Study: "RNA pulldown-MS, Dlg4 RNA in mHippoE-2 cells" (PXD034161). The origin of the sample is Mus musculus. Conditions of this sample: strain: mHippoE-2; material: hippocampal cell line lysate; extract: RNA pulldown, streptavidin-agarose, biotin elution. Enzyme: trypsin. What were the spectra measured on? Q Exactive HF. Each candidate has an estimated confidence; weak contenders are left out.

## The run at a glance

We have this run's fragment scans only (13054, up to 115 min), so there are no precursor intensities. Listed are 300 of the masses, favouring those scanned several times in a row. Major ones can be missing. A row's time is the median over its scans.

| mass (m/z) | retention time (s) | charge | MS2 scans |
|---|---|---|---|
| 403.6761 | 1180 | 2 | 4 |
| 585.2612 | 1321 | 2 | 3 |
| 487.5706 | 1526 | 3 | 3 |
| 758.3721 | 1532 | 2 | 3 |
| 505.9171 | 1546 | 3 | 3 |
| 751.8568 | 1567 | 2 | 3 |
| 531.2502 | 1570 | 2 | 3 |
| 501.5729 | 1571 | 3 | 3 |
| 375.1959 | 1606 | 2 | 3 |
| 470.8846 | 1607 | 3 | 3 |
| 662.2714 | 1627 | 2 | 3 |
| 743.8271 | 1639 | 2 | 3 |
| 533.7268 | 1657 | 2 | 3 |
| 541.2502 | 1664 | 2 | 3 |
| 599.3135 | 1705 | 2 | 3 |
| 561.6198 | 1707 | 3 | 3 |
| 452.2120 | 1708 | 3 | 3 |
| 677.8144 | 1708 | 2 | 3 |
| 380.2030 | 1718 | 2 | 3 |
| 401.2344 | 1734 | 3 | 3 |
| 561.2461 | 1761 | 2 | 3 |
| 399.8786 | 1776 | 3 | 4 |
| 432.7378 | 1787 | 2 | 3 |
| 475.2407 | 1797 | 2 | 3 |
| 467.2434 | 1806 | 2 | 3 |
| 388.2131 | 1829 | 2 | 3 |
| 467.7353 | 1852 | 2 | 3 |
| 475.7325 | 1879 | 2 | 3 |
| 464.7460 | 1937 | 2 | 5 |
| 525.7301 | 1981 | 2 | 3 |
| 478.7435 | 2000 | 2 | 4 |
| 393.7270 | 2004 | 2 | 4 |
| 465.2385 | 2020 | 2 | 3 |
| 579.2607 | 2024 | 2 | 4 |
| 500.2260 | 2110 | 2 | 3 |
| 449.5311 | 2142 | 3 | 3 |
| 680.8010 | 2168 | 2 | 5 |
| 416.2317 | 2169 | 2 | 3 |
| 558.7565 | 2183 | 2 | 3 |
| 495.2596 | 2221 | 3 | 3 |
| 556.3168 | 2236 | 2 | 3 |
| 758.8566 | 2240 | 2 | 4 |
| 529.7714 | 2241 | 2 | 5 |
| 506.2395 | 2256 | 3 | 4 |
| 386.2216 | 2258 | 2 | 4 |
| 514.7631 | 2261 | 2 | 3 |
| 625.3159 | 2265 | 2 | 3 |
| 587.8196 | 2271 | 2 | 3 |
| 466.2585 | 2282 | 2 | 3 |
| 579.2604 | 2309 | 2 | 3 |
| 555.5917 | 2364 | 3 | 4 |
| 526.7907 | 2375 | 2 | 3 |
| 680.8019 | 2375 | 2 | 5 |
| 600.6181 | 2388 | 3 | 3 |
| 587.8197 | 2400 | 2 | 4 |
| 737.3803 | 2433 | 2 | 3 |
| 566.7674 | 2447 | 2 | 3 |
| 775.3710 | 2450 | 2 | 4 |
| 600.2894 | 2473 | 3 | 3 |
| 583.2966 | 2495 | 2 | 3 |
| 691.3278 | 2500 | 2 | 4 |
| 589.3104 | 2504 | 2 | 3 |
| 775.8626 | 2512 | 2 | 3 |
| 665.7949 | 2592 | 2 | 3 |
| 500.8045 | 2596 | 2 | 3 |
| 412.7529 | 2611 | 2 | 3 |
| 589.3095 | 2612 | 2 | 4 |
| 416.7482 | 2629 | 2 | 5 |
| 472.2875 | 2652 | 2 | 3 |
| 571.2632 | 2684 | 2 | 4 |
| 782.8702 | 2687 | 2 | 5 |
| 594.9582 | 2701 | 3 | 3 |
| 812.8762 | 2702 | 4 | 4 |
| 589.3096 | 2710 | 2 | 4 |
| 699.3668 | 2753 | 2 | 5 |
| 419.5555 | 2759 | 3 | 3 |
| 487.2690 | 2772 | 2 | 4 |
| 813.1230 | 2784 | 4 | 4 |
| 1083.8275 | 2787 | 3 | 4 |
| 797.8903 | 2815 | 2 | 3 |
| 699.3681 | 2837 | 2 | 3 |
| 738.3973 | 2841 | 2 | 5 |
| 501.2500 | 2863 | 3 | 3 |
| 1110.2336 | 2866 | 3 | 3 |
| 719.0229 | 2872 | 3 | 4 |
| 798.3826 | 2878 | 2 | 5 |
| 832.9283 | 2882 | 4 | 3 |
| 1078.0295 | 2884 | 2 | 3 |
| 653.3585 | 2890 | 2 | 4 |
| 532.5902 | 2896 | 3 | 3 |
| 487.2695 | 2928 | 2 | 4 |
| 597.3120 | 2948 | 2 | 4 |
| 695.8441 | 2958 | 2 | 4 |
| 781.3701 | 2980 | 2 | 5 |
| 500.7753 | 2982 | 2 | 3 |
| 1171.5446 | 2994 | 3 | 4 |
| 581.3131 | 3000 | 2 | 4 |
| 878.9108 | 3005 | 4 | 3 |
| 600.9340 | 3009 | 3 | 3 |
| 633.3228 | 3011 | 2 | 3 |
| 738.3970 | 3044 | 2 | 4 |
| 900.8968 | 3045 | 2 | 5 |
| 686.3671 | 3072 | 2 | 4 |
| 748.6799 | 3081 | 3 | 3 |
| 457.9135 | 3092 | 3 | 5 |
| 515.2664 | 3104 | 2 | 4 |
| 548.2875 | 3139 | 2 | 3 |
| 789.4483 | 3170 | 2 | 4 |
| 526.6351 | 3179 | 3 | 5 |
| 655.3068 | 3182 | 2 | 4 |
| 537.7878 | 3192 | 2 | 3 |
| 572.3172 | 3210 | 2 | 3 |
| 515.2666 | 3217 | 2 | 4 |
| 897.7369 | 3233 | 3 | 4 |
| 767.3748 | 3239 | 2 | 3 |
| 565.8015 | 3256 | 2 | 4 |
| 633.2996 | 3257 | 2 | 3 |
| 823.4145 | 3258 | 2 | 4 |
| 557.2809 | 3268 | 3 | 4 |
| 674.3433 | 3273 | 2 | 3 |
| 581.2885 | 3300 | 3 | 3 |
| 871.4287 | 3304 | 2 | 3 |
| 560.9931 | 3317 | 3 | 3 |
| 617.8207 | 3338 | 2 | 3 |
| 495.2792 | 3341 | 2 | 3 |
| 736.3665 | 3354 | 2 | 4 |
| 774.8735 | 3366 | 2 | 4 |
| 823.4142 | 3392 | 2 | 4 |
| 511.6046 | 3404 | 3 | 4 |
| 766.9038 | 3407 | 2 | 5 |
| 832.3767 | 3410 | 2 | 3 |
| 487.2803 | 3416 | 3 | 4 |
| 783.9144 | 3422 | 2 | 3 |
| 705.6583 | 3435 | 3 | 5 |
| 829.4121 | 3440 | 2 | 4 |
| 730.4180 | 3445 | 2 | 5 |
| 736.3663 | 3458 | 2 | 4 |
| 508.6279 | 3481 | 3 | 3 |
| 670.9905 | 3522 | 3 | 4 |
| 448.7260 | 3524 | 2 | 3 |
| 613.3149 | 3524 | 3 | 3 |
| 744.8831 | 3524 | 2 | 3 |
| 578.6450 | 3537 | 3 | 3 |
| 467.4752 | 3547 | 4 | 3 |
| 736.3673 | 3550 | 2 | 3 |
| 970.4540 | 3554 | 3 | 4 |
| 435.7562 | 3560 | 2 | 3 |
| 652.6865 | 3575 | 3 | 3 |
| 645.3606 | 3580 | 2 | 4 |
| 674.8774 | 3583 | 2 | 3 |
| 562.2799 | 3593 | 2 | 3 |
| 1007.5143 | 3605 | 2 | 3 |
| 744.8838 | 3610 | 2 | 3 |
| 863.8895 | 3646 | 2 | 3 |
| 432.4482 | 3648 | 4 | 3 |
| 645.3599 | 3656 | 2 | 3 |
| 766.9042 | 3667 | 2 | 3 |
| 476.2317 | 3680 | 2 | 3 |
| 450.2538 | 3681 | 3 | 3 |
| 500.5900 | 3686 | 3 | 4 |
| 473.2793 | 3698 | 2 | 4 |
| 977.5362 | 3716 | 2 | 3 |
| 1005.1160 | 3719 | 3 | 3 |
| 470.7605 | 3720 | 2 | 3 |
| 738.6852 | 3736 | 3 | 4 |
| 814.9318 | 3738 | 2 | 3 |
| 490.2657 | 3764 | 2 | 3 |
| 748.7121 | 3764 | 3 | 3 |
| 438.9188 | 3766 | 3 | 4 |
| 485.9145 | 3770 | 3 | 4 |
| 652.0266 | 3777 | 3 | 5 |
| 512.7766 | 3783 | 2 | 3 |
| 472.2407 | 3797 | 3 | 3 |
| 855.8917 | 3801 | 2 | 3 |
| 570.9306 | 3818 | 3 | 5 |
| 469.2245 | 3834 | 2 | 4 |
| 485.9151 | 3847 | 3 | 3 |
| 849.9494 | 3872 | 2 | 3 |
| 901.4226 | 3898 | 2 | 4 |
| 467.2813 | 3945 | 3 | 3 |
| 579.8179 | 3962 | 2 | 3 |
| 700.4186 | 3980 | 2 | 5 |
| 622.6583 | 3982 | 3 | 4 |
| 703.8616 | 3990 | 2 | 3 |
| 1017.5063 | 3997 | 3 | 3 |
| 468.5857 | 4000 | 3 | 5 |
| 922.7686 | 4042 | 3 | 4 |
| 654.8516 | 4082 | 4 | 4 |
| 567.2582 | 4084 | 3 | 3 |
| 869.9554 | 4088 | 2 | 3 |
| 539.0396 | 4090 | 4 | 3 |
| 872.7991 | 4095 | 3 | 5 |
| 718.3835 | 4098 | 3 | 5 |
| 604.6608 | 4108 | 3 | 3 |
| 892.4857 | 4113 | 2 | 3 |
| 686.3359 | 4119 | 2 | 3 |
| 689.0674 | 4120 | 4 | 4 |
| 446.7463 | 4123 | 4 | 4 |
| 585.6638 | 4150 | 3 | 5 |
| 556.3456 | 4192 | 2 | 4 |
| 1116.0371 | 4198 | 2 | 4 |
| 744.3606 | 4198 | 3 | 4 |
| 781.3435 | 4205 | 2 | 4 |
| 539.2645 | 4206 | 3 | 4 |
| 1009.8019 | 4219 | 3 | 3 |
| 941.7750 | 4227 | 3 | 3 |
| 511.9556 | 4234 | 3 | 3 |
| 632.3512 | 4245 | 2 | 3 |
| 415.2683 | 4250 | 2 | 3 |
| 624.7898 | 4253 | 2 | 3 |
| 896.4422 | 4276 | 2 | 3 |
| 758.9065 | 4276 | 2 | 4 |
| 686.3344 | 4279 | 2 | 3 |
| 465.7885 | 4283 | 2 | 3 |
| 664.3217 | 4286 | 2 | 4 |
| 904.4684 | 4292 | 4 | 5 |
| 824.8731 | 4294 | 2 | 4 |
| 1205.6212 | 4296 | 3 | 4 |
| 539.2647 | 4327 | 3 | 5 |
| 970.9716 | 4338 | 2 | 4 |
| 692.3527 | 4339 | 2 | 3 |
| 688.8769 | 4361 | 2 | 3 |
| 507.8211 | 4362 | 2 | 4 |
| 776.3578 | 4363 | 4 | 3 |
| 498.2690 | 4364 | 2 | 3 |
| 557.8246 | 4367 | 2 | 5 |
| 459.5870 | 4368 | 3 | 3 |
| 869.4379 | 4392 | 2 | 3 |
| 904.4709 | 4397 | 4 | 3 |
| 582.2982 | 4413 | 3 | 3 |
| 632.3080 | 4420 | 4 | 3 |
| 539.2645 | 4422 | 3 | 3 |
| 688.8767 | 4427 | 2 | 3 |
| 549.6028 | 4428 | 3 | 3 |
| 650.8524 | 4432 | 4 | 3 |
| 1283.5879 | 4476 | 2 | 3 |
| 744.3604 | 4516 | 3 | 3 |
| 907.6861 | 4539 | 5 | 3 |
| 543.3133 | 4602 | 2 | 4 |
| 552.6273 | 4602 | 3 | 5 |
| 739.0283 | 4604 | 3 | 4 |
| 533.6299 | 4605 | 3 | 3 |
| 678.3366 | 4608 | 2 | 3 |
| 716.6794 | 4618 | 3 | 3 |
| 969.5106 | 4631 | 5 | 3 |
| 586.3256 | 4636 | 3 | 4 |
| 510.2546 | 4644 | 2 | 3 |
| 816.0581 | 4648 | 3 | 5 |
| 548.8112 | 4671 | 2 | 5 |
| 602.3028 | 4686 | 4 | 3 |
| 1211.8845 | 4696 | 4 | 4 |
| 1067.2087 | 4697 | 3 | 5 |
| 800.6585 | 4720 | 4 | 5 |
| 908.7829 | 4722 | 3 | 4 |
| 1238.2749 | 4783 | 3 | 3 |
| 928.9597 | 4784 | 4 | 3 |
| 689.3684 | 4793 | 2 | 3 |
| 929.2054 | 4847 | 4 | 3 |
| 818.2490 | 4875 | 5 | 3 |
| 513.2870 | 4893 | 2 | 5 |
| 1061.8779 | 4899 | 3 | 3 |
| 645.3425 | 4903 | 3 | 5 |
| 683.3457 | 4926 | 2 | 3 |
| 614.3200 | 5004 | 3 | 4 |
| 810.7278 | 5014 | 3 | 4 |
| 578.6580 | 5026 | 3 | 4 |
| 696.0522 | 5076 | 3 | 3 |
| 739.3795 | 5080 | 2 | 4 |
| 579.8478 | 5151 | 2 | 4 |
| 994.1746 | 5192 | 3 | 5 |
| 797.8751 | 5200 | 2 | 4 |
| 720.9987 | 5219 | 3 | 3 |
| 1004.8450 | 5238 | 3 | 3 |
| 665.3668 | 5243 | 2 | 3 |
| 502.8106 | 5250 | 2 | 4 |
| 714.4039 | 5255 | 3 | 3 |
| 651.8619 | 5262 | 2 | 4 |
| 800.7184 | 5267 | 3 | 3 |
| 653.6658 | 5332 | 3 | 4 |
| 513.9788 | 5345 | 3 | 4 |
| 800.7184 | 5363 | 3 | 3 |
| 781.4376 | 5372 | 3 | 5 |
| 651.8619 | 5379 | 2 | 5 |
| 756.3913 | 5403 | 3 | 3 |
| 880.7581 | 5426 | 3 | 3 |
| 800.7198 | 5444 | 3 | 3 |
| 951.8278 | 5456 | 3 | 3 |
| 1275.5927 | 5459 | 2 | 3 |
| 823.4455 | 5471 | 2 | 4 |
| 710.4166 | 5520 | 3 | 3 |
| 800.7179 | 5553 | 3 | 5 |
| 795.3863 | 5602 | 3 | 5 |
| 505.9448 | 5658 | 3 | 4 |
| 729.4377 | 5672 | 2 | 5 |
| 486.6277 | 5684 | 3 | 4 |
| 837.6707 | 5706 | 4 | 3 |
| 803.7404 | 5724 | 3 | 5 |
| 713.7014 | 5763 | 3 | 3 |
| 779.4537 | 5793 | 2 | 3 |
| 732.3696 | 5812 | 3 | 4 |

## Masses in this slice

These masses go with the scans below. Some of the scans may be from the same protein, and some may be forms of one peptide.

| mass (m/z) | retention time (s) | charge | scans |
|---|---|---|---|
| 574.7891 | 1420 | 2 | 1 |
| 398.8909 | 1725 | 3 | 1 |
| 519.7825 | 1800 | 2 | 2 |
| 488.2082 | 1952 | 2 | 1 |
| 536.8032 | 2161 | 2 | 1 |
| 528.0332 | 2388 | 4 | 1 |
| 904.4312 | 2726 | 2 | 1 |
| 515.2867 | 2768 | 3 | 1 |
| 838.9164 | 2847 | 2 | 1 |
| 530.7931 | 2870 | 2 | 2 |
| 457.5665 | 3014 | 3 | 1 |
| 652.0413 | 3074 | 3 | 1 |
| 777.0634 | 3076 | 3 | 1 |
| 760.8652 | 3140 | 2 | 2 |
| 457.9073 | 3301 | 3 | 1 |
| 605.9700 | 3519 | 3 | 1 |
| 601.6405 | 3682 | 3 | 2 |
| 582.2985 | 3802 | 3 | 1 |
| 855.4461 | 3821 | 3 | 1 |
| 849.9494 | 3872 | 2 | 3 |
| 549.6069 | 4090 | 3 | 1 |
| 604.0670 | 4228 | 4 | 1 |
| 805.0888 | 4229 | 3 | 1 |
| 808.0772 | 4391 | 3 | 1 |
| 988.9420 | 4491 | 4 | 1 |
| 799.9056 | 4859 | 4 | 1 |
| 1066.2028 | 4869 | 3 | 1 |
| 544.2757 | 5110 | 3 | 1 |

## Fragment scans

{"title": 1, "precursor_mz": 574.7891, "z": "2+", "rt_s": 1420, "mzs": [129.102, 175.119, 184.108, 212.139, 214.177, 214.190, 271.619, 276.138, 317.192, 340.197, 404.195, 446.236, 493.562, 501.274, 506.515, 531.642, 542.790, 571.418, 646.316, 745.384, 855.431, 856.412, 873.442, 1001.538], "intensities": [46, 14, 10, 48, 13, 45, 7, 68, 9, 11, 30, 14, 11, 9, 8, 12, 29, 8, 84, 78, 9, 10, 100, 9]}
Fragment annotation:
175.119: y1
317.192: y3
446.236: y4
646.316: y6
745.384: y7
873.442: y8
1001.538: y9
501.274: y9^2
276.138: b2
404.195: b3
855.431: y8-H2O
856.412: y8-NH3
212.139: b2-CH4SO
340.197: b3-CH4SO
542.790: precursor-CH4SO^2
Best hit: M(ox)KQVAEEAAR
Certainty: near certain, 99%

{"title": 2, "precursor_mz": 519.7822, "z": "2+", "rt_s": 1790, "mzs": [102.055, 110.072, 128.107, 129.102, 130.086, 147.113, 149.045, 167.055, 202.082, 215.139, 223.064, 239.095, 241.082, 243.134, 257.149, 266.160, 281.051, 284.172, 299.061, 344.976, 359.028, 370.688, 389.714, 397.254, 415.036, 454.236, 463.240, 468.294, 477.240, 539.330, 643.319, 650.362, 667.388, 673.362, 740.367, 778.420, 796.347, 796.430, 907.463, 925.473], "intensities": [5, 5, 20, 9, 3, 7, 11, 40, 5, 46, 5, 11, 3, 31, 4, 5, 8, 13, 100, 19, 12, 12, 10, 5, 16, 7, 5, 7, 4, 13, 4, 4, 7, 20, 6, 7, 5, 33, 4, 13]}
Fragment annotation:
147.113: y1
284.172: y2
397.254: y3
468.294: y4
539.330: y5
667.388: y6
796.430: y7
925.473: y8
463.240: y8^2
243.134: b2
129.102: y1-H2O
130.086: y1-NH3
266.160: y2-H2O
650.362: y6-NH3
778.420: y7-H2O
389.714: y7-H2O^2
907.463: y8-H2O
454.236: y8-H2O^2
215.139: a2
102.055: immonium E
110.072: immonium H
Best hit: LEEQAALHK
Certainty: near certain, 99%

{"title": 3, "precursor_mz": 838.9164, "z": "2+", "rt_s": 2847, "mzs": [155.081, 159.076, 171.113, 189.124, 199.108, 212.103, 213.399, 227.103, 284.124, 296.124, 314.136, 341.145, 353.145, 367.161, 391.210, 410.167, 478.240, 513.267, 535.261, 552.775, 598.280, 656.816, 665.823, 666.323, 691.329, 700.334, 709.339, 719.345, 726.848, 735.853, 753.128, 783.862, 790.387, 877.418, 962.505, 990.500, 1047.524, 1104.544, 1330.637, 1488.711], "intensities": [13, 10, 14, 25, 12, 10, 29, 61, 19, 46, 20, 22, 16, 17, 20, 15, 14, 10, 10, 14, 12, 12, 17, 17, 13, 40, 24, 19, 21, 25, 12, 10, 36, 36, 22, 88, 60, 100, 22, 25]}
Fragment annotation:
189.124: y2
391.210: b3
478.240: b4
535.261: b5
719.345: b7
790.387: b8
877.418: b9
990.500: b10
1047.524: b11
1104.544: b12
552.775: b12^2
1330.637: b14
665.823: b14^2
709.339: b15^2
1488.711: b16
171.113: y2-H2O
656.816: b14-H2O^2
700.334: b15-H2O^2
735.853: b16-H2O^2
962.505: a10
155.081: internal GP
159.076: internal AS
199.108: internal PE-CO
212.103: internal GGP
227.103: internal PE
284.124: internal GPE
296.124: internal PES-H2O
314.136: internal PES
341.145: internal GGPE
513.267: internal PSASLG
666.323: b14^2 iso1
Best hit: RYASGPSASLGGPESAVA
Certainty: near certain, 99%

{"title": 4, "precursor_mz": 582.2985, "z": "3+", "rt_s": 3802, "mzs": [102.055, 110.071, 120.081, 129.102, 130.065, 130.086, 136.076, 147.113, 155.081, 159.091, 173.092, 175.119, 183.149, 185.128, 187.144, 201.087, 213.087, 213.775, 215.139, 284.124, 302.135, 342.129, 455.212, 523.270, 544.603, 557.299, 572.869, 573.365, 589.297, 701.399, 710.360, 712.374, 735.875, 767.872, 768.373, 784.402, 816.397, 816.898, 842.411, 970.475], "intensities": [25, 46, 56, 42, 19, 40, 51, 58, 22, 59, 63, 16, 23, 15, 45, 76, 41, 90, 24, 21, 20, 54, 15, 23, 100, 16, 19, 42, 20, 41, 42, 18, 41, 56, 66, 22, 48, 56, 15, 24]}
Fragment annotation:
147.113: y1
589.297: y10^2
710.360: y12^2
767.872: y13^2
816.397: y14^2
544.603: y14^3
455.212: b4
129.102: y1-H2O
130.086: y1-NH3
557.299: y10-CH4SO^2
735.875: y13-CH4SO^2
784.402: y14-CH4SO^2
183.149: a2
102.055: immonium E
768.373: y13^2 iso1
816.898: y14^2 iso1
Best hit: IPDEIIDM(ox)VREEAAK
Certainty: very likely, 90%

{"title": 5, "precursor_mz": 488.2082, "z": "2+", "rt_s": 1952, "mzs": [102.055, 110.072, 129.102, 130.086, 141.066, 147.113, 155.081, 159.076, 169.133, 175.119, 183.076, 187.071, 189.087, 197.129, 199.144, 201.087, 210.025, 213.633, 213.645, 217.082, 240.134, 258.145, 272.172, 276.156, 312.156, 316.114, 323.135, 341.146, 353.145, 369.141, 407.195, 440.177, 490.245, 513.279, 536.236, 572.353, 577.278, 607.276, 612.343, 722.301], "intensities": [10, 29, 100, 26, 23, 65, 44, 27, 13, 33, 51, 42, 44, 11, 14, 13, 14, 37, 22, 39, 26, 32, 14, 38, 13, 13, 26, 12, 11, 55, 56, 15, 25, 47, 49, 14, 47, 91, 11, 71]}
Fragment annotation:
147.113: y1
276.156: y2
407.195: y3
536.236: y4
607.276: y5
722.301: y6
183.076: b2
369.141: b4
440.177: b5
129.102: y1-H2O
130.086: y1-NH3
258.145: y2-H2O
353.145: y6-NH3^2
155.081: a2
341.146: a4
159.076: internal AD-CO
187.071: internal AD
201.087: internal AE
316.114: internal DAE
102.055: immonium E
Best hit: (pyro)-QAADAEMEK
Certainty: near certain, 99%

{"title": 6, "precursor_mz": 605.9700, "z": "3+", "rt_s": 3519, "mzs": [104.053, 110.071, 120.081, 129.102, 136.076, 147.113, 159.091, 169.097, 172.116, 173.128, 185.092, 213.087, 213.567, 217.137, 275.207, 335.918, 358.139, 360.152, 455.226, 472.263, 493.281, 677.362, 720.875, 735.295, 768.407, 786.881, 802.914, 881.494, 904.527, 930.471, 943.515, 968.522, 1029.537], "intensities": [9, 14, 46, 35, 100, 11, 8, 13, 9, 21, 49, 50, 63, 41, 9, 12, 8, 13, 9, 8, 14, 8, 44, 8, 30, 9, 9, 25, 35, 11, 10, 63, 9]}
Fragment annotation:
147.113: y1
275.207: y2
493.281: y4
768.407: y6
881.494: y7
968.522: y8
677.362: y12^2
720.875: y13^2
213.087: b2
735.295: b7
129.102: y1-H2O
904.527: y8-CH4SO
358.139: b3-H2O
185.092: a2
360.152: internal SGNT
104.053: immonium M
120.081: immonium F
136.076: immonium Y
Best hit: DPYSGNTISLFQAM(ox)KK
Certainty: near certain, 99%

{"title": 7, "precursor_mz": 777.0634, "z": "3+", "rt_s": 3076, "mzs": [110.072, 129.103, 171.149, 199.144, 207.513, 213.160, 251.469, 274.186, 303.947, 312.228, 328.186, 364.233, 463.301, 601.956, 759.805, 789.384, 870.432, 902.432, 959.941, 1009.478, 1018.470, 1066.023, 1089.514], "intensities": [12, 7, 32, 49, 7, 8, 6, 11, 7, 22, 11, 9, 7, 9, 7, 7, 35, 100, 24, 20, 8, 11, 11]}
Fragment annotation:
789.384: y13^2
902.432: y15^2
959.941: y16^2
1009.478: y17^2
1066.023: y18^2
199.144: b2
312.228: b3
129.103: y1-H2O
870.432: y15-CH4SO^2
171.149: a2
213.160: internal VI
328.186: internal IVD
Best hit: VVIVDPETGKEM(ox)SVYEAYRK
Certainty: very likely, 90%

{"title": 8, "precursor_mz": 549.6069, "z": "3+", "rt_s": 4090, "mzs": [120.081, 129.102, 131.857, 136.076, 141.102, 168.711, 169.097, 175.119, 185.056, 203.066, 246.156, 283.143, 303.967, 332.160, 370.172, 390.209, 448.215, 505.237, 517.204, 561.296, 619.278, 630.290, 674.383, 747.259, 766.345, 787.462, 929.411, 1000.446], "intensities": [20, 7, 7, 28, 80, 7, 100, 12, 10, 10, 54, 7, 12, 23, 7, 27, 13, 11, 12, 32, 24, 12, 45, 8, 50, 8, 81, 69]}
Fragment annotation:
175.119: y1
246.156: y2
448.215: y4
561.296: y5
674.383: y6
787.462: y7
747.259: b7
203.066: a2
370.172: internal PSGQ
517.204: internal PSGQM(ox)
630.290: internal PSGQM(ox)L
Best hit: DDPSGQM(ox)LLLLSDAR
Certainty: near certain, 99%

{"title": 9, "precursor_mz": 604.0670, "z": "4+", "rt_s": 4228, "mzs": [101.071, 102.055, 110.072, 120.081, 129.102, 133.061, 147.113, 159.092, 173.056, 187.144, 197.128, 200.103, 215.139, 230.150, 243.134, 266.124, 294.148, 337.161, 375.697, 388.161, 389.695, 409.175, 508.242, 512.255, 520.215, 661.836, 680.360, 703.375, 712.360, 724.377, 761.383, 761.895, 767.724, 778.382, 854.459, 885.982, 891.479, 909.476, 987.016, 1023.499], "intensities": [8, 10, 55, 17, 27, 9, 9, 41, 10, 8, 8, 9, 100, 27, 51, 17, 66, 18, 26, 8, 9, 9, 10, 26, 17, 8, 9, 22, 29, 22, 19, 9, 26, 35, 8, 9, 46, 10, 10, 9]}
Fragment annotation:
147.113: y1
294.148: y2
409.175: y3
508.242: y4
1023.499: y8
512.255: y8^2
661.836: y10^2
712.360: y11^2
761.895: y12^2
724.377: y18^3
243.134: b2
778.382: b7
389.695: b7^2
129.102: y1-H2O
230.150: y2-CH4SO
680.360: y11-CH4SO^2
909.476: y15-NH3^2
215.139: a2
200.103: internal AQ
266.124: internal QH
337.161: internal AQH
101.071: immonium Q
102.055: immonium E
110.072: immonium H
159.092: immonium W
Best hit: LEAQHQALVTLWHQLHVDM(ox)K
Certainty: near certain, 99%

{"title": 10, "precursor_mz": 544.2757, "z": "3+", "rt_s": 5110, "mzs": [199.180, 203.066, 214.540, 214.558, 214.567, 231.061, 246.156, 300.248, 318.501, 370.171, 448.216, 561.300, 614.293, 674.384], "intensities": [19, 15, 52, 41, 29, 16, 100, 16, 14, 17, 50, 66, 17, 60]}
Against scan 8, this peptide measures about 15.99 Da lighter. Shared peaks include that scan's y2, y4, y5 and y6.
Fragment annotation:
246.156: y2
448.216: y4
561.300: y5
674.384: y6
231.061: b2
203.066: a2
370.171: internal PSGQ
614.293: internal PSGQML
Best hit: DDPSGQMLLLLSDAR
Certainty: very likely, 90%

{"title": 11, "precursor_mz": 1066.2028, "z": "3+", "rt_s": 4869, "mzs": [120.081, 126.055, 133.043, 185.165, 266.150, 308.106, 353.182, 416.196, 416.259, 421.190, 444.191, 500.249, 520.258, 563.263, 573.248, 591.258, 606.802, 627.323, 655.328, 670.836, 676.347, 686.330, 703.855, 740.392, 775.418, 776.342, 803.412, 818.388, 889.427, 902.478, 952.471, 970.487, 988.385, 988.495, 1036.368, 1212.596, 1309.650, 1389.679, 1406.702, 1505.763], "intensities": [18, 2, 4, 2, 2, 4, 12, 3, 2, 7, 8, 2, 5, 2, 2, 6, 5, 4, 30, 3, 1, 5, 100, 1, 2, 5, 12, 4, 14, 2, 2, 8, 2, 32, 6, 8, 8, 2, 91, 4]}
Fragment annotation:
416.259: y4
1212.596: y11
606.802: y11^2
1309.650: y12
655.328: y12^2
1406.702: y13
703.855: y13^2
1505.763: y14
818.388: b9
889.427: b10
988.495: b11
1389.679: y13-NH3
970.487: b11-H2O
185.165: a2
308.106: internal C(cam)F
421.190: internal C(cam)FL
444.191: internal PSVC(cam)
520.258: internal VC(cam)FL
591.258: internal PSVC(cam)F
120.081: immonium F
133.043: immonium C(cam)
Best hit: VLSGSSSEAAVPSVC(cam)FLVPPPNQEAQEAVAR
Certainty: very likely, 90%

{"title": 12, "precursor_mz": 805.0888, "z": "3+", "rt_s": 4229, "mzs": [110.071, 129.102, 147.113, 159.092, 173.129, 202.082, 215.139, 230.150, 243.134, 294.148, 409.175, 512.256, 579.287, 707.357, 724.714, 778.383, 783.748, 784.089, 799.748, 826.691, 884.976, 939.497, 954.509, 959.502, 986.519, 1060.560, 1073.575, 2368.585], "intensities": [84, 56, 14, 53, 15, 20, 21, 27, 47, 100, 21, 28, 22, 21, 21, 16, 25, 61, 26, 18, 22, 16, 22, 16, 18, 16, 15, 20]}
The same neutral mass as scan 9, in a different charge state and at about the same time. Shared peaks include that scan's b2, b7, y1, y2, y3 and y8^2.
Fragment annotation:
147.113: y1
294.148: y2
409.175: y3
512.256: y8^2
986.519: y16^2
243.134: b2
579.287: b5
778.383: b7
884.976: b15^2
1060.560: b18^2
129.102: y1-H2O
230.150: y2-CH4SO
959.502: y8-CH4SO
954.509: y16-CH4SO^2
1073.575: b10-H2O
215.139: a2
783.748: precursor-CH4SO^3
110.071: immonium H
159.092: immonium W
784.089: precursor-CH4SO^3 iso1
Best hit: LEAQHQALVTLWHQLHVDM(ox)K
Certainty: near certain, 99%

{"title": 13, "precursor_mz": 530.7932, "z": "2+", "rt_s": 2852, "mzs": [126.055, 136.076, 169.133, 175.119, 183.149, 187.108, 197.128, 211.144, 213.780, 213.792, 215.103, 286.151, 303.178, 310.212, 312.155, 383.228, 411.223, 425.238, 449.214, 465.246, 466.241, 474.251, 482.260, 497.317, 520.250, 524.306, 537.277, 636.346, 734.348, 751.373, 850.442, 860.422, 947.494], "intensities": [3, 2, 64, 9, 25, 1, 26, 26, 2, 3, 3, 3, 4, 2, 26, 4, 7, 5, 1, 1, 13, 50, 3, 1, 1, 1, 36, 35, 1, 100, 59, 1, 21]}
Fragment annotation:
175.119: y1
303.178: y2
466.241: y3
537.277: y4
636.346: y5
751.373: y6
850.442: y7
947.494: y8
474.251: y8^2
211.144: b2
310.212: b3
425.238: b4
524.306: b5
286.151: y2-NH3
449.214: y3-NH3
520.250: y4-NH3
734.348: y6-NH3
465.246: y8-H2O^2
183.149: a2
169.133: internal PV-CO
187.108: internal VD-CO
197.128: internal PV
215.103: internal VD
312.155: internal PVD
411.223: internal PVDV
482.260: internal PVDVA
136.076: immonium Y
Best hit: LPVDVAYQR
Certainty: near certain, 99%

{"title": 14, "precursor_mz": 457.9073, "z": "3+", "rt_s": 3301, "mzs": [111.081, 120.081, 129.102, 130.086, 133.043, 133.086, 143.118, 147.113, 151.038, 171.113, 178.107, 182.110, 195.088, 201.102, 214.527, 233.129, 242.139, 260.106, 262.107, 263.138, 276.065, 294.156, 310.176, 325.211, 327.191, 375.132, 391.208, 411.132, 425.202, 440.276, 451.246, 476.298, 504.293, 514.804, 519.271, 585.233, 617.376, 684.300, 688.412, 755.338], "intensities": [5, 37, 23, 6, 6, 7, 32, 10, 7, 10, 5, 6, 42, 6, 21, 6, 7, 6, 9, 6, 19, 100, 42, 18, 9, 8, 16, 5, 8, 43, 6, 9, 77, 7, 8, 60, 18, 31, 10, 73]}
Fragment annotation:
147.113: y1
310.176: y2
425.202: y3
585.233: y4
684.300: y5
755.338: y6
195.088: b2
294.156: b3
391.208: b4
504.293: b5
617.376: b6
688.412: b7
129.102: y1-H2O
130.086: y1-NH3
476.298: a5
143.118: internal AV-CO
171.113: internal AV
260.106: internal VC(cam)
276.065: internal C(cam)D
375.132: internal VC(cam)D
133.043: immonium C(cam)
Best hit: GHVPLIAVC(cam)DYK
Certainty: near certain, 99%

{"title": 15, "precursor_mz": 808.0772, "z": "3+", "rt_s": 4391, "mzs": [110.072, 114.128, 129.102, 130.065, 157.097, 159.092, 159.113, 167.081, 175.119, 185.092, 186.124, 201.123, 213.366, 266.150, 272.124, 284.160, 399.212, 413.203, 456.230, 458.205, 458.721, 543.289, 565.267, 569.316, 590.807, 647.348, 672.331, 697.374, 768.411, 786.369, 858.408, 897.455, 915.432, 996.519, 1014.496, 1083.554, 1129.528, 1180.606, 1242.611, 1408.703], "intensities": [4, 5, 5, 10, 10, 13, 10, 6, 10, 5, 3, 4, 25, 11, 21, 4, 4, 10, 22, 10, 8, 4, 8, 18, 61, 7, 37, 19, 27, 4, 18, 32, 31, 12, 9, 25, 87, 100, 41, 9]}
Fragment annotation:
175.119: y1
399.212: y3
456.230: y4
569.316: y5
697.374: y6
768.411: y7
897.455: y8
996.519: y9
1083.554: y10
1180.606: y11
590.807: y11^2
647.348: y12^2
543.289: b5
672.331: b6
858.408: b7
915.432: b8
1014.496: b9
1129.528: b10
565.267: b10^2
1242.611: b11
129.102: internal GV-CO
157.097: internal GV
167.081: internal PS-H2O
185.092: internal PS
266.150: internal PSV-H2O
272.124: internal GVD
284.160: internal PSV
413.203: internal DLPS
458.205: internal WGVD
110.072: immonium H
159.092: immonium W
Best hit: RIDSAEWGVDLPSVEAQLGSHR
Certainty: near certain, 99%

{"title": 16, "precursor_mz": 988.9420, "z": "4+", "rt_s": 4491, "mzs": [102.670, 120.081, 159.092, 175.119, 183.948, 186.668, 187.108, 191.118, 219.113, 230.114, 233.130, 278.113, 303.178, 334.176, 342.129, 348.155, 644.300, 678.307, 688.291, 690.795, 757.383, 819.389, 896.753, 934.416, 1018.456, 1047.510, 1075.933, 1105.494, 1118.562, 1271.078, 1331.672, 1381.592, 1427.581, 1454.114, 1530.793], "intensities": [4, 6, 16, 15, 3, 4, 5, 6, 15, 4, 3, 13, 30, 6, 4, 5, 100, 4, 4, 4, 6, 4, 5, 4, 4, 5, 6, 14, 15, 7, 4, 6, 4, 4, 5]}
Fragment annotation:
175.119: y1
303.178: y2
644.300: y5
757.383: y6
1018.456: y8
1105.494: y9
690.795: y11^2
219.113: b2
348.155: b3
819.389: b7
934.416: b8
688.291: b6-H2O
191.118: a2
230.114: internal TQ
342.129: internal PED
120.081: immonium F
159.092: immonium W
Best hit: AFEETQIDIPGGGSHGGSSMSLWEVM(ox)QSNM(ox)IPEDQR
Certainty: likely, 65%
Runners-up: AFEETQIDIPGGGSHGGSSM(ox)SLWEVMQSNM(ox)IPEDQR (long shot, 20%)

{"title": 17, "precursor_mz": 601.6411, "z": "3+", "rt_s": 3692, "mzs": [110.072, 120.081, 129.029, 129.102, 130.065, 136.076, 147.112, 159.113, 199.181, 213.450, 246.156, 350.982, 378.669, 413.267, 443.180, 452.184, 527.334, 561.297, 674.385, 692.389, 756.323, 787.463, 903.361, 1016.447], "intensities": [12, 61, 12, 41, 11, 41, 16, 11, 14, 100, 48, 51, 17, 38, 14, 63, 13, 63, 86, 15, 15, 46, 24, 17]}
Against scan 8, the neutral mass is about 156.10 Da heavier. Recurring here: that scan's y2, y5, y6 and y7. Moved by the same mass: that scan's b7 to 903.361 (b8 here).
Fragment annotation:
246.156: y2
561.297: y5
674.385: y6
787.463: y7
756.323: b7
378.669: b7^2
903.361: b8
452.184: b8^2
1016.447: b9
443.180: b8-H2O^2
Best hit: RDDPSGQM(ox)LLLLSDAR
Certainty: very likely, 90%

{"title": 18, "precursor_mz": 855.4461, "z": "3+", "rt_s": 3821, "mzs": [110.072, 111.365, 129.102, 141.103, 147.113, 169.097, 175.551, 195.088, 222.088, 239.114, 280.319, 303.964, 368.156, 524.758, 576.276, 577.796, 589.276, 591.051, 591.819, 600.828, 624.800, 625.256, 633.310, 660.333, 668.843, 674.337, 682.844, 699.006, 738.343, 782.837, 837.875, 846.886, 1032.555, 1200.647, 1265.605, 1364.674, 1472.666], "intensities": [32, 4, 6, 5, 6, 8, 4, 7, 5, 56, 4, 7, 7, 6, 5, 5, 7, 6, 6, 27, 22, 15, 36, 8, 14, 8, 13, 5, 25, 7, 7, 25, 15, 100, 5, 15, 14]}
Fragment annotation:
147.113: y1
1032.555: y9
1200.647: y11
600.828: y11^2
239.114: b2
368.156: b3
625.256: b5
738.343: b6
1265.605: b11
633.310: b11^2
1364.674: b12
682.844: b12^2
129.102: y1-H2O
591.819: y11-H2O^2
524.758: b9-H2O^2
589.276: b10-NH3^2
624.800: b11-NH3^2
674.337: b12-NH3^2
141.103: internal PA-CO
169.097: internal PA
110.072: immonium H
Best hit: THEEQLKEAQAVPATLQELEATK
Certainty: very likely, 90%

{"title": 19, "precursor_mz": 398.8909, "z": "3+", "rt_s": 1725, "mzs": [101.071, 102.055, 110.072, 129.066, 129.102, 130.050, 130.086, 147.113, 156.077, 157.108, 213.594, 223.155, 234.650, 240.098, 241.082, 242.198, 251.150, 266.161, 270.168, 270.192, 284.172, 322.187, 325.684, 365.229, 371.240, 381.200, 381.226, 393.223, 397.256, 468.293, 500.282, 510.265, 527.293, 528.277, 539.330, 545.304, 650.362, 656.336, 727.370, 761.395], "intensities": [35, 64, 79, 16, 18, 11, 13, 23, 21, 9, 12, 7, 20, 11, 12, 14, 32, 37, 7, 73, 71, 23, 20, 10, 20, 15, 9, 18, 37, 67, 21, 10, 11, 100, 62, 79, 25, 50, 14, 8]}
Compared with scan 2, this peptide measures about 156.10 Da heavier. The peaks in common include scan 2's y1, y2, y3, y4 and y5.
Fragment annotation:
147.113: y1
284.172: y2
397.256: y3
468.293: y4
234.650: y4^2
539.330: y5
270.168: y5^2
270.192: b2
528.277: b4
656.336: b5
727.370: b6
129.102: y1-H2O
130.086: y1-NH3
266.161: y2-H2O
650.362: y6-NH3
325.684: y6-NH3^2
381.226: b3-H2O
510.265: b4-H2O
242.198: a2
371.240: a3
500.282: a4
223.155: internal LH-CO
251.150: internal LH
322.187: internal ALH
393.223: internal AALH
101.071: immonium Q
102.055: immonium E
110.072: immonium H
Best hit: RLEEQAALHK
Certainty: near certain, 99%

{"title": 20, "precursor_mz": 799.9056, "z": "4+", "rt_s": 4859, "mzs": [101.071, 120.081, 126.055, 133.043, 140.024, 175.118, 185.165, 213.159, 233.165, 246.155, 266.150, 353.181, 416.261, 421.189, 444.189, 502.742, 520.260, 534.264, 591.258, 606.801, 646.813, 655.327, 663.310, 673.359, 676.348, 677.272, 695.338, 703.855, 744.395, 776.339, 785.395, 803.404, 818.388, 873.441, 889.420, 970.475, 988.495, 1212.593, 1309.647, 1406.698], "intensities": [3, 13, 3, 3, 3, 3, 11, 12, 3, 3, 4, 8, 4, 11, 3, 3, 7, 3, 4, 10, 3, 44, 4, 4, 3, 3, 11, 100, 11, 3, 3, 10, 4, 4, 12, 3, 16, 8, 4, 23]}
The same neutral mass as scan 11, at another charge and at about the same time. Shared peaks include that scan's b11, y4, y11, y11^2, y12, y12^2, y13 and y13^2.
Fragment annotation:
175.118: y1
246.155: y2
416.261: y4
673.359: y6
744.395: y7
873.441: y8
1212.593: y11
606.801: y11^2
1309.647: y12
655.327: y12^2
1406.698: y13
703.855: y13^2
213.159: b2
818.388: b9
889.420: b10
988.495: b11
646.813: y12-NH3^2
695.338: y13-NH3^2
970.475: b11-H2O
185.165: a2
421.189: internal C(cam)FL
444.189: internal PSVC(cam)
520.260: internal VC(cam)FL
534.264: internal PPPNQ
591.258: internal PSVC(cam)F
663.310: internal PPPNQE
101.071: immonium Q
120.081: immonium F
133.043: immonium C(cam)
Best hit: VLSGSSSEAAVPSVC(cam)FLVPPPNQEAQEAVAR
Certainty: very likely, 90%

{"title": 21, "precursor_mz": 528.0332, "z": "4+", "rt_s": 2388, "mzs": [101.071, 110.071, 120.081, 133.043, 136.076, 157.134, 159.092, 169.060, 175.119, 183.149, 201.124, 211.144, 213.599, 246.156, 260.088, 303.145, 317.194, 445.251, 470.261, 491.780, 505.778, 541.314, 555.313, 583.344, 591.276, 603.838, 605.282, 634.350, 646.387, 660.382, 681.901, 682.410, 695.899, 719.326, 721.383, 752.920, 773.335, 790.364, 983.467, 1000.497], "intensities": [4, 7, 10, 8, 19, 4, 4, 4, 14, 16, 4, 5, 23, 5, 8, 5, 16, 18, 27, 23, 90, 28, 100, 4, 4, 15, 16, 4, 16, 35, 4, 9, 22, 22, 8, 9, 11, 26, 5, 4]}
Fragment annotation:
175.119: y1
246.156: y2
317.194: y3
445.251: y4
605.282: y5
303.145: y5^2
719.326: y6
790.364: y7
1000.497: y9
470.261: b7^2
505.778: b8^2
555.313: b9^2
603.838: b10^2
660.382: b11^2
695.899: b12^2
752.920: b13^2
773.335: y7-NH3
983.467: y9-NH3
183.149: internal PI-CO
211.144: internal PI
101.071: immonium Q
133.043: immonium C(cam)
Best hit: RRQEQIQAVPIANC(cam)QAAR
Certainty: near certain, 99%

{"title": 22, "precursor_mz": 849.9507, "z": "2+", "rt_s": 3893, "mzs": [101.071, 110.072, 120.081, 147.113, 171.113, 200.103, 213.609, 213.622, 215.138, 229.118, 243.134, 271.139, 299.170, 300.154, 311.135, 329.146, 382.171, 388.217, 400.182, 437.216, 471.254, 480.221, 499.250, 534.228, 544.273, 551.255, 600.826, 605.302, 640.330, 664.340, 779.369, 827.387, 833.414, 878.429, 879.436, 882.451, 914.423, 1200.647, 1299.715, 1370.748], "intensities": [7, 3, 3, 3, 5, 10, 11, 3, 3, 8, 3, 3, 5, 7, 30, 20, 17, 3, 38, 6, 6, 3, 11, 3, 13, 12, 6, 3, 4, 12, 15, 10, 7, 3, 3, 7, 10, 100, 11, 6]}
Compared with scan 18, the neutral mass is about 865.43 Da lighter. Recurring here: that scan's y1, y11 and y11^2. Shifted by that mass: that scan's b11 to 400.182 (b4 here), b12 to 499.250 (b5 here).
Fragment annotation:
147.113: y1
1200.647: y11
600.826: y11^2
1299.715: y12
1370.748: y13
329.146: b3
400.182: b4
499.250: b5
311.135: b3-H2O
382.171: b4-H2O
471.254: a5
171.113: internal AV
200.103: internal AQ
215.138: internal TL
243.134: internal EL
271.139: internal AQA
299.170: internal QAV
640.330: internal PATLQE
101.071: immonium Q
Best hit: EAQAVPATLQELEATK
Certainty: very likely, 90%

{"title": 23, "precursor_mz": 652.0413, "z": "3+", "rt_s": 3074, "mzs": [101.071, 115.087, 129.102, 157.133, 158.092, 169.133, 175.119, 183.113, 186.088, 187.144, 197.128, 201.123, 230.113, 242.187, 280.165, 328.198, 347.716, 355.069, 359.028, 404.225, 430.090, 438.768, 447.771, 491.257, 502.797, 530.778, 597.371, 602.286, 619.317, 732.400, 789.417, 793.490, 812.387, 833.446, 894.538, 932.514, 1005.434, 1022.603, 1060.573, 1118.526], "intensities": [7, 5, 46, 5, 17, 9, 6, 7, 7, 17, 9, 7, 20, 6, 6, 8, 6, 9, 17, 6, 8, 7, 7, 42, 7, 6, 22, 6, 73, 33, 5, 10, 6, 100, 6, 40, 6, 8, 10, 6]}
Fragment annotation:
175.119: y1
404.225: y3
491.257: y4
619.317: y5
732.400: y6
833.446: y7
932.514: y8
1060.573: y9
242.187: b2
597.371: b7
347.716: b8^2
793.490: b9
894.538: b10
447.771: b10^2
1022.603: b11
158.092: y1-NH3
602.286: y5-NH3
438.768: b10-H2O^2
502.797: b11-H2O^2
169.133: internal PV-CO
183.113: internal VT-H2O
197.128: internal PV
201.123: internal VT
230.113: internal TQ
101.071: immonium Q
Best hit: LKAGVGAPVTQVTLQSTQR
Certainty: near certain, 98%

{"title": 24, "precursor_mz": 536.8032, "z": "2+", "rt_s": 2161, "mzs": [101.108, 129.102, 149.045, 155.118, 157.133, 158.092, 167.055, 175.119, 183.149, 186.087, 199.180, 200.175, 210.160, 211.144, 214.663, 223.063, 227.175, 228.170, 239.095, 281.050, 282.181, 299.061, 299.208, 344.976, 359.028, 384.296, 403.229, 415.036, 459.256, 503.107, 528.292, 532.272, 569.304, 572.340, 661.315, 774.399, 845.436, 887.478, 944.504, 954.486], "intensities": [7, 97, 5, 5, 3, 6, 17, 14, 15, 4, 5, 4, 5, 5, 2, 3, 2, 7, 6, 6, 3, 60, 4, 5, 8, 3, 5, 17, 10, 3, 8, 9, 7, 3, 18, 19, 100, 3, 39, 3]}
Fragment annotation:
175.119: y1
403.229: y3
532.272: y4
661.315: y5
774.399: y6
845.436: y7
944.504: y8
228.170: b2
299.208: b3
158.092: y1-NH3
210.160: b2-H2O
211.144: b2-NH3
282.181: b3-NH3
101.108: a1
200.175: a2
528.292: precursor-NH3^2
Best hit: KVALEEVER
Certainty: near certain, 99%

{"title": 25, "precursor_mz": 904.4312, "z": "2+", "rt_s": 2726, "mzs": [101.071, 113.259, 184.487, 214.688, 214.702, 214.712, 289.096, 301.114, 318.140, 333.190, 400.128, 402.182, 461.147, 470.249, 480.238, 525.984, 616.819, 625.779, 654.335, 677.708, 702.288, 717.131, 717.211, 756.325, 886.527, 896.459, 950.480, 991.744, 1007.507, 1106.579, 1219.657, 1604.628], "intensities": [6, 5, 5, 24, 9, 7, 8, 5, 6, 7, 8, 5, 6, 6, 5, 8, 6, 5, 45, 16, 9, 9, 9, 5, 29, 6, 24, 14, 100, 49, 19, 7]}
Fragment annotation:
333.190: y2
470.249: y3
654.335: y5
950.480: y8
1007.507: y9
1106.579: y10
1219.657: y11
301.114: b3
461.147: b4
702.288: b6
289.096: internal QC(cam)
402.182: internal C(cam)QL
101.071: immonium Q
Best hit: GDQC(cam)QLVGPAQPSHWK
Certainty: near certain, 99%

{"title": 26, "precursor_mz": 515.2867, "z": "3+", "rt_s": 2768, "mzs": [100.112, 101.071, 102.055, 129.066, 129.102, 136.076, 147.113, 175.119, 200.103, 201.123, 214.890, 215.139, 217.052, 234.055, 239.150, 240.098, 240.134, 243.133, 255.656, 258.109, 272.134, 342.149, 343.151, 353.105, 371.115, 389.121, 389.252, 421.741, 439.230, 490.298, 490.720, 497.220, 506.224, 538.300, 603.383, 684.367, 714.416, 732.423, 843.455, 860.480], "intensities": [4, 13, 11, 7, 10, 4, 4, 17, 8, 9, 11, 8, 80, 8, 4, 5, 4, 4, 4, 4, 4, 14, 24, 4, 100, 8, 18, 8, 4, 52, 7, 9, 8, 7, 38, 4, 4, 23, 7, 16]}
Fragment annotation:
175.119: y1
389.252: y3
490.298: y4
603.383: y5
732.423: y6
860.480: y7
684.367: b6
714.416: y6-H2O
843.455: y7-NH3
421.741: y7-H2O^2
239.150: b2-H2O
240.134: b2-NH3
439.230: b4-NH3
538.300: b5-NH3
101.071: a1
102.055: immonium E
Best hit: QKAQVEQELTTLR
Certainty: near certain, 99%

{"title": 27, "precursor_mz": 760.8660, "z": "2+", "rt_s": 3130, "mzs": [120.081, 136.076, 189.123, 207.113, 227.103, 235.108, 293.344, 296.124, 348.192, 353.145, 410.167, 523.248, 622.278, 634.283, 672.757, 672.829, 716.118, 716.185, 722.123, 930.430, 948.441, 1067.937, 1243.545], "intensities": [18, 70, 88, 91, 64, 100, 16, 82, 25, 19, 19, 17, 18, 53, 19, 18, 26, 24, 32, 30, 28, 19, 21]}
Against scan 3, this peptide measures about 156.10 Da lighter. Shared peaks include that scan's y2. Moved by the same mass: scan 3's b3 to 235.108 (b2 here), b8 to 634.283 (b7 here), b12 to 948.441 (b11 here).
Fragment annotation:
189.123: y2
235.108: b2
634.283: b7
948.441: b11
930.430: b11-H2O
1243.545: b14-H2O
207.113: a2
227.103: internal PE
136.076: immonium Y
Best hit: YASGPSASLGGPESAVA
Certainty: very likely, 90%

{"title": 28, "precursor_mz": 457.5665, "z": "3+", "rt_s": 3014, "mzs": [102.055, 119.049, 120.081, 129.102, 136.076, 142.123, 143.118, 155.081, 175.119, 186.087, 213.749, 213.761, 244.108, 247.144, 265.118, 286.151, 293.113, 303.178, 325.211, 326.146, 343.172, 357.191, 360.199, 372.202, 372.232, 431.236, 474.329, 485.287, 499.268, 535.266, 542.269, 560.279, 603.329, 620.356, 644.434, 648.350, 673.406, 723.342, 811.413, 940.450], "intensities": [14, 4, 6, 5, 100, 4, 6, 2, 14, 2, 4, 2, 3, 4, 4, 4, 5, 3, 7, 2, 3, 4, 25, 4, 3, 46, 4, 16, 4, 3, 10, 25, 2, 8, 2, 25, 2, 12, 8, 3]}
Fragment annotation:
175.119: y1
303.178: y2
360.199: y3
431.236: y4
560.279: y5
723.342: y6
372.202: b3
485.287: b4
648.350: b5
811.413: b6
940.450: b7
286.151: y2-NH3
343.172: y3-NH3
542.269: y5-H2O
620.356: a5
186.087: internal GQ
244.108: internal GW
265.118: internal YE-CO
293.113: internal YE
357.191: internal GWL
102.055: immonium E
136.076: immonium Y
Best hit: KGWLYYEAGQR
Certainty: near certain, 99%

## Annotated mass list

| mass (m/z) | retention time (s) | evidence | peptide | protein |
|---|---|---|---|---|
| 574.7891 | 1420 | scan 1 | M(ox)KQVAEEAAR | Plec |
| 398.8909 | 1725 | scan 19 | RLEEQAALHK | Plec |
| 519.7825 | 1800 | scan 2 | LEEQAALHK | Plec |
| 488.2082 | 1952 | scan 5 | (pyro)-QAADAEMEK | Plec |
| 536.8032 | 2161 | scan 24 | KVALEEVER | Plec |
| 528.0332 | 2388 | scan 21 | RRQEQIQAVPIANC(cam)QAAR | Plec |
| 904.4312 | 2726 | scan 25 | GDQC(cam)QLVGPAQPSHWK | Plec |
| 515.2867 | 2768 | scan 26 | QKAQVEQELTTLR | Plec |
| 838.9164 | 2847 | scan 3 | RYASGPSASLGGPESAVA | Plec |
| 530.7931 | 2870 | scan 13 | LPVDVAYQR | Plec |
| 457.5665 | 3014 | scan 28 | KGWLYYEAGQR | Plec |
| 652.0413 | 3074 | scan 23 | LKAGVGAPVTQVTLQSTQR | Plec |
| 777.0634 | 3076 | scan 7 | VVIVDPETGKEM(ox)SVYEAYRK | Plec |
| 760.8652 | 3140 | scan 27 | YASGPSASLGGPESAVA | Plec |
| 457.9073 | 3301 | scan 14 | GHVPLIAVC(cam)DYK | Plec |
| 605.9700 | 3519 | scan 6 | DPYSGNTISLFQAM(ox)KK | Plec |
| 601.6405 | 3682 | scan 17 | RDDPSGQM(ox)LLLLSDAR | Plec |
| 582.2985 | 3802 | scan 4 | IPDEIIDM(ox)VREEAAK | Lsm4 |
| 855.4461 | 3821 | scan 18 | THEEQLKEAQAVPATLQELEATK | Plec |
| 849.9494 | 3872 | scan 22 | EAQAVPATLQELEATK | Plec |
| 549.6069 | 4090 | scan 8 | DDPSGQM(ox)LLLLSDAR | Plec |
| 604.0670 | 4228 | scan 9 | LEAQHQALVTLWHQLHVDM(ox)K | Plec |
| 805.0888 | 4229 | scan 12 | LEAQHQALVTLWHQLHVDM(ox)K | Plec |
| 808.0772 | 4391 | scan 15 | RIDSAEWGVDLPSVEAQLGSHR | Plec |
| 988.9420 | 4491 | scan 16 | AFEETQIDIPGGGSHGGSSMSLWEVM(ox)QSNM(ox)IPEDQR (site uncertain) | Plec |
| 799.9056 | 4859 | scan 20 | VLSGSSSEAAVPSVC(cam)FLVPPPNQEAQEAVAR | Plec |
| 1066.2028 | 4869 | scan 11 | VLSGSSSEAAVPSVC(cam)FLVPPPNQEAQEAVAR | Plec |
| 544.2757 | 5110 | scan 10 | DDPSGQMLLLLSDAR | Plec |

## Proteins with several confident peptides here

- Scans 1, 2, 3, 5, 6, 7, 8, 9, 10, 11, 12, 13, 14, 15, 16, 17, 18, 19, 20, 21, 22, 23, 24, 25, 26, 27 and 28: 24 peptides of Plectin (Plec, Q9QXS1). These scans cover residues 640-658, 683-704, 950-961, 970-1036, 1252-1274, 1373-1390, 2024-2033, 2150-2158, 2306-2314, 2325-2337, 2418-2427, 3582-3597, 3627-3635, 3710-3745, 4010-4025, 4285-4304, 4520-4530 and 4674-4691 of its 4691 residues.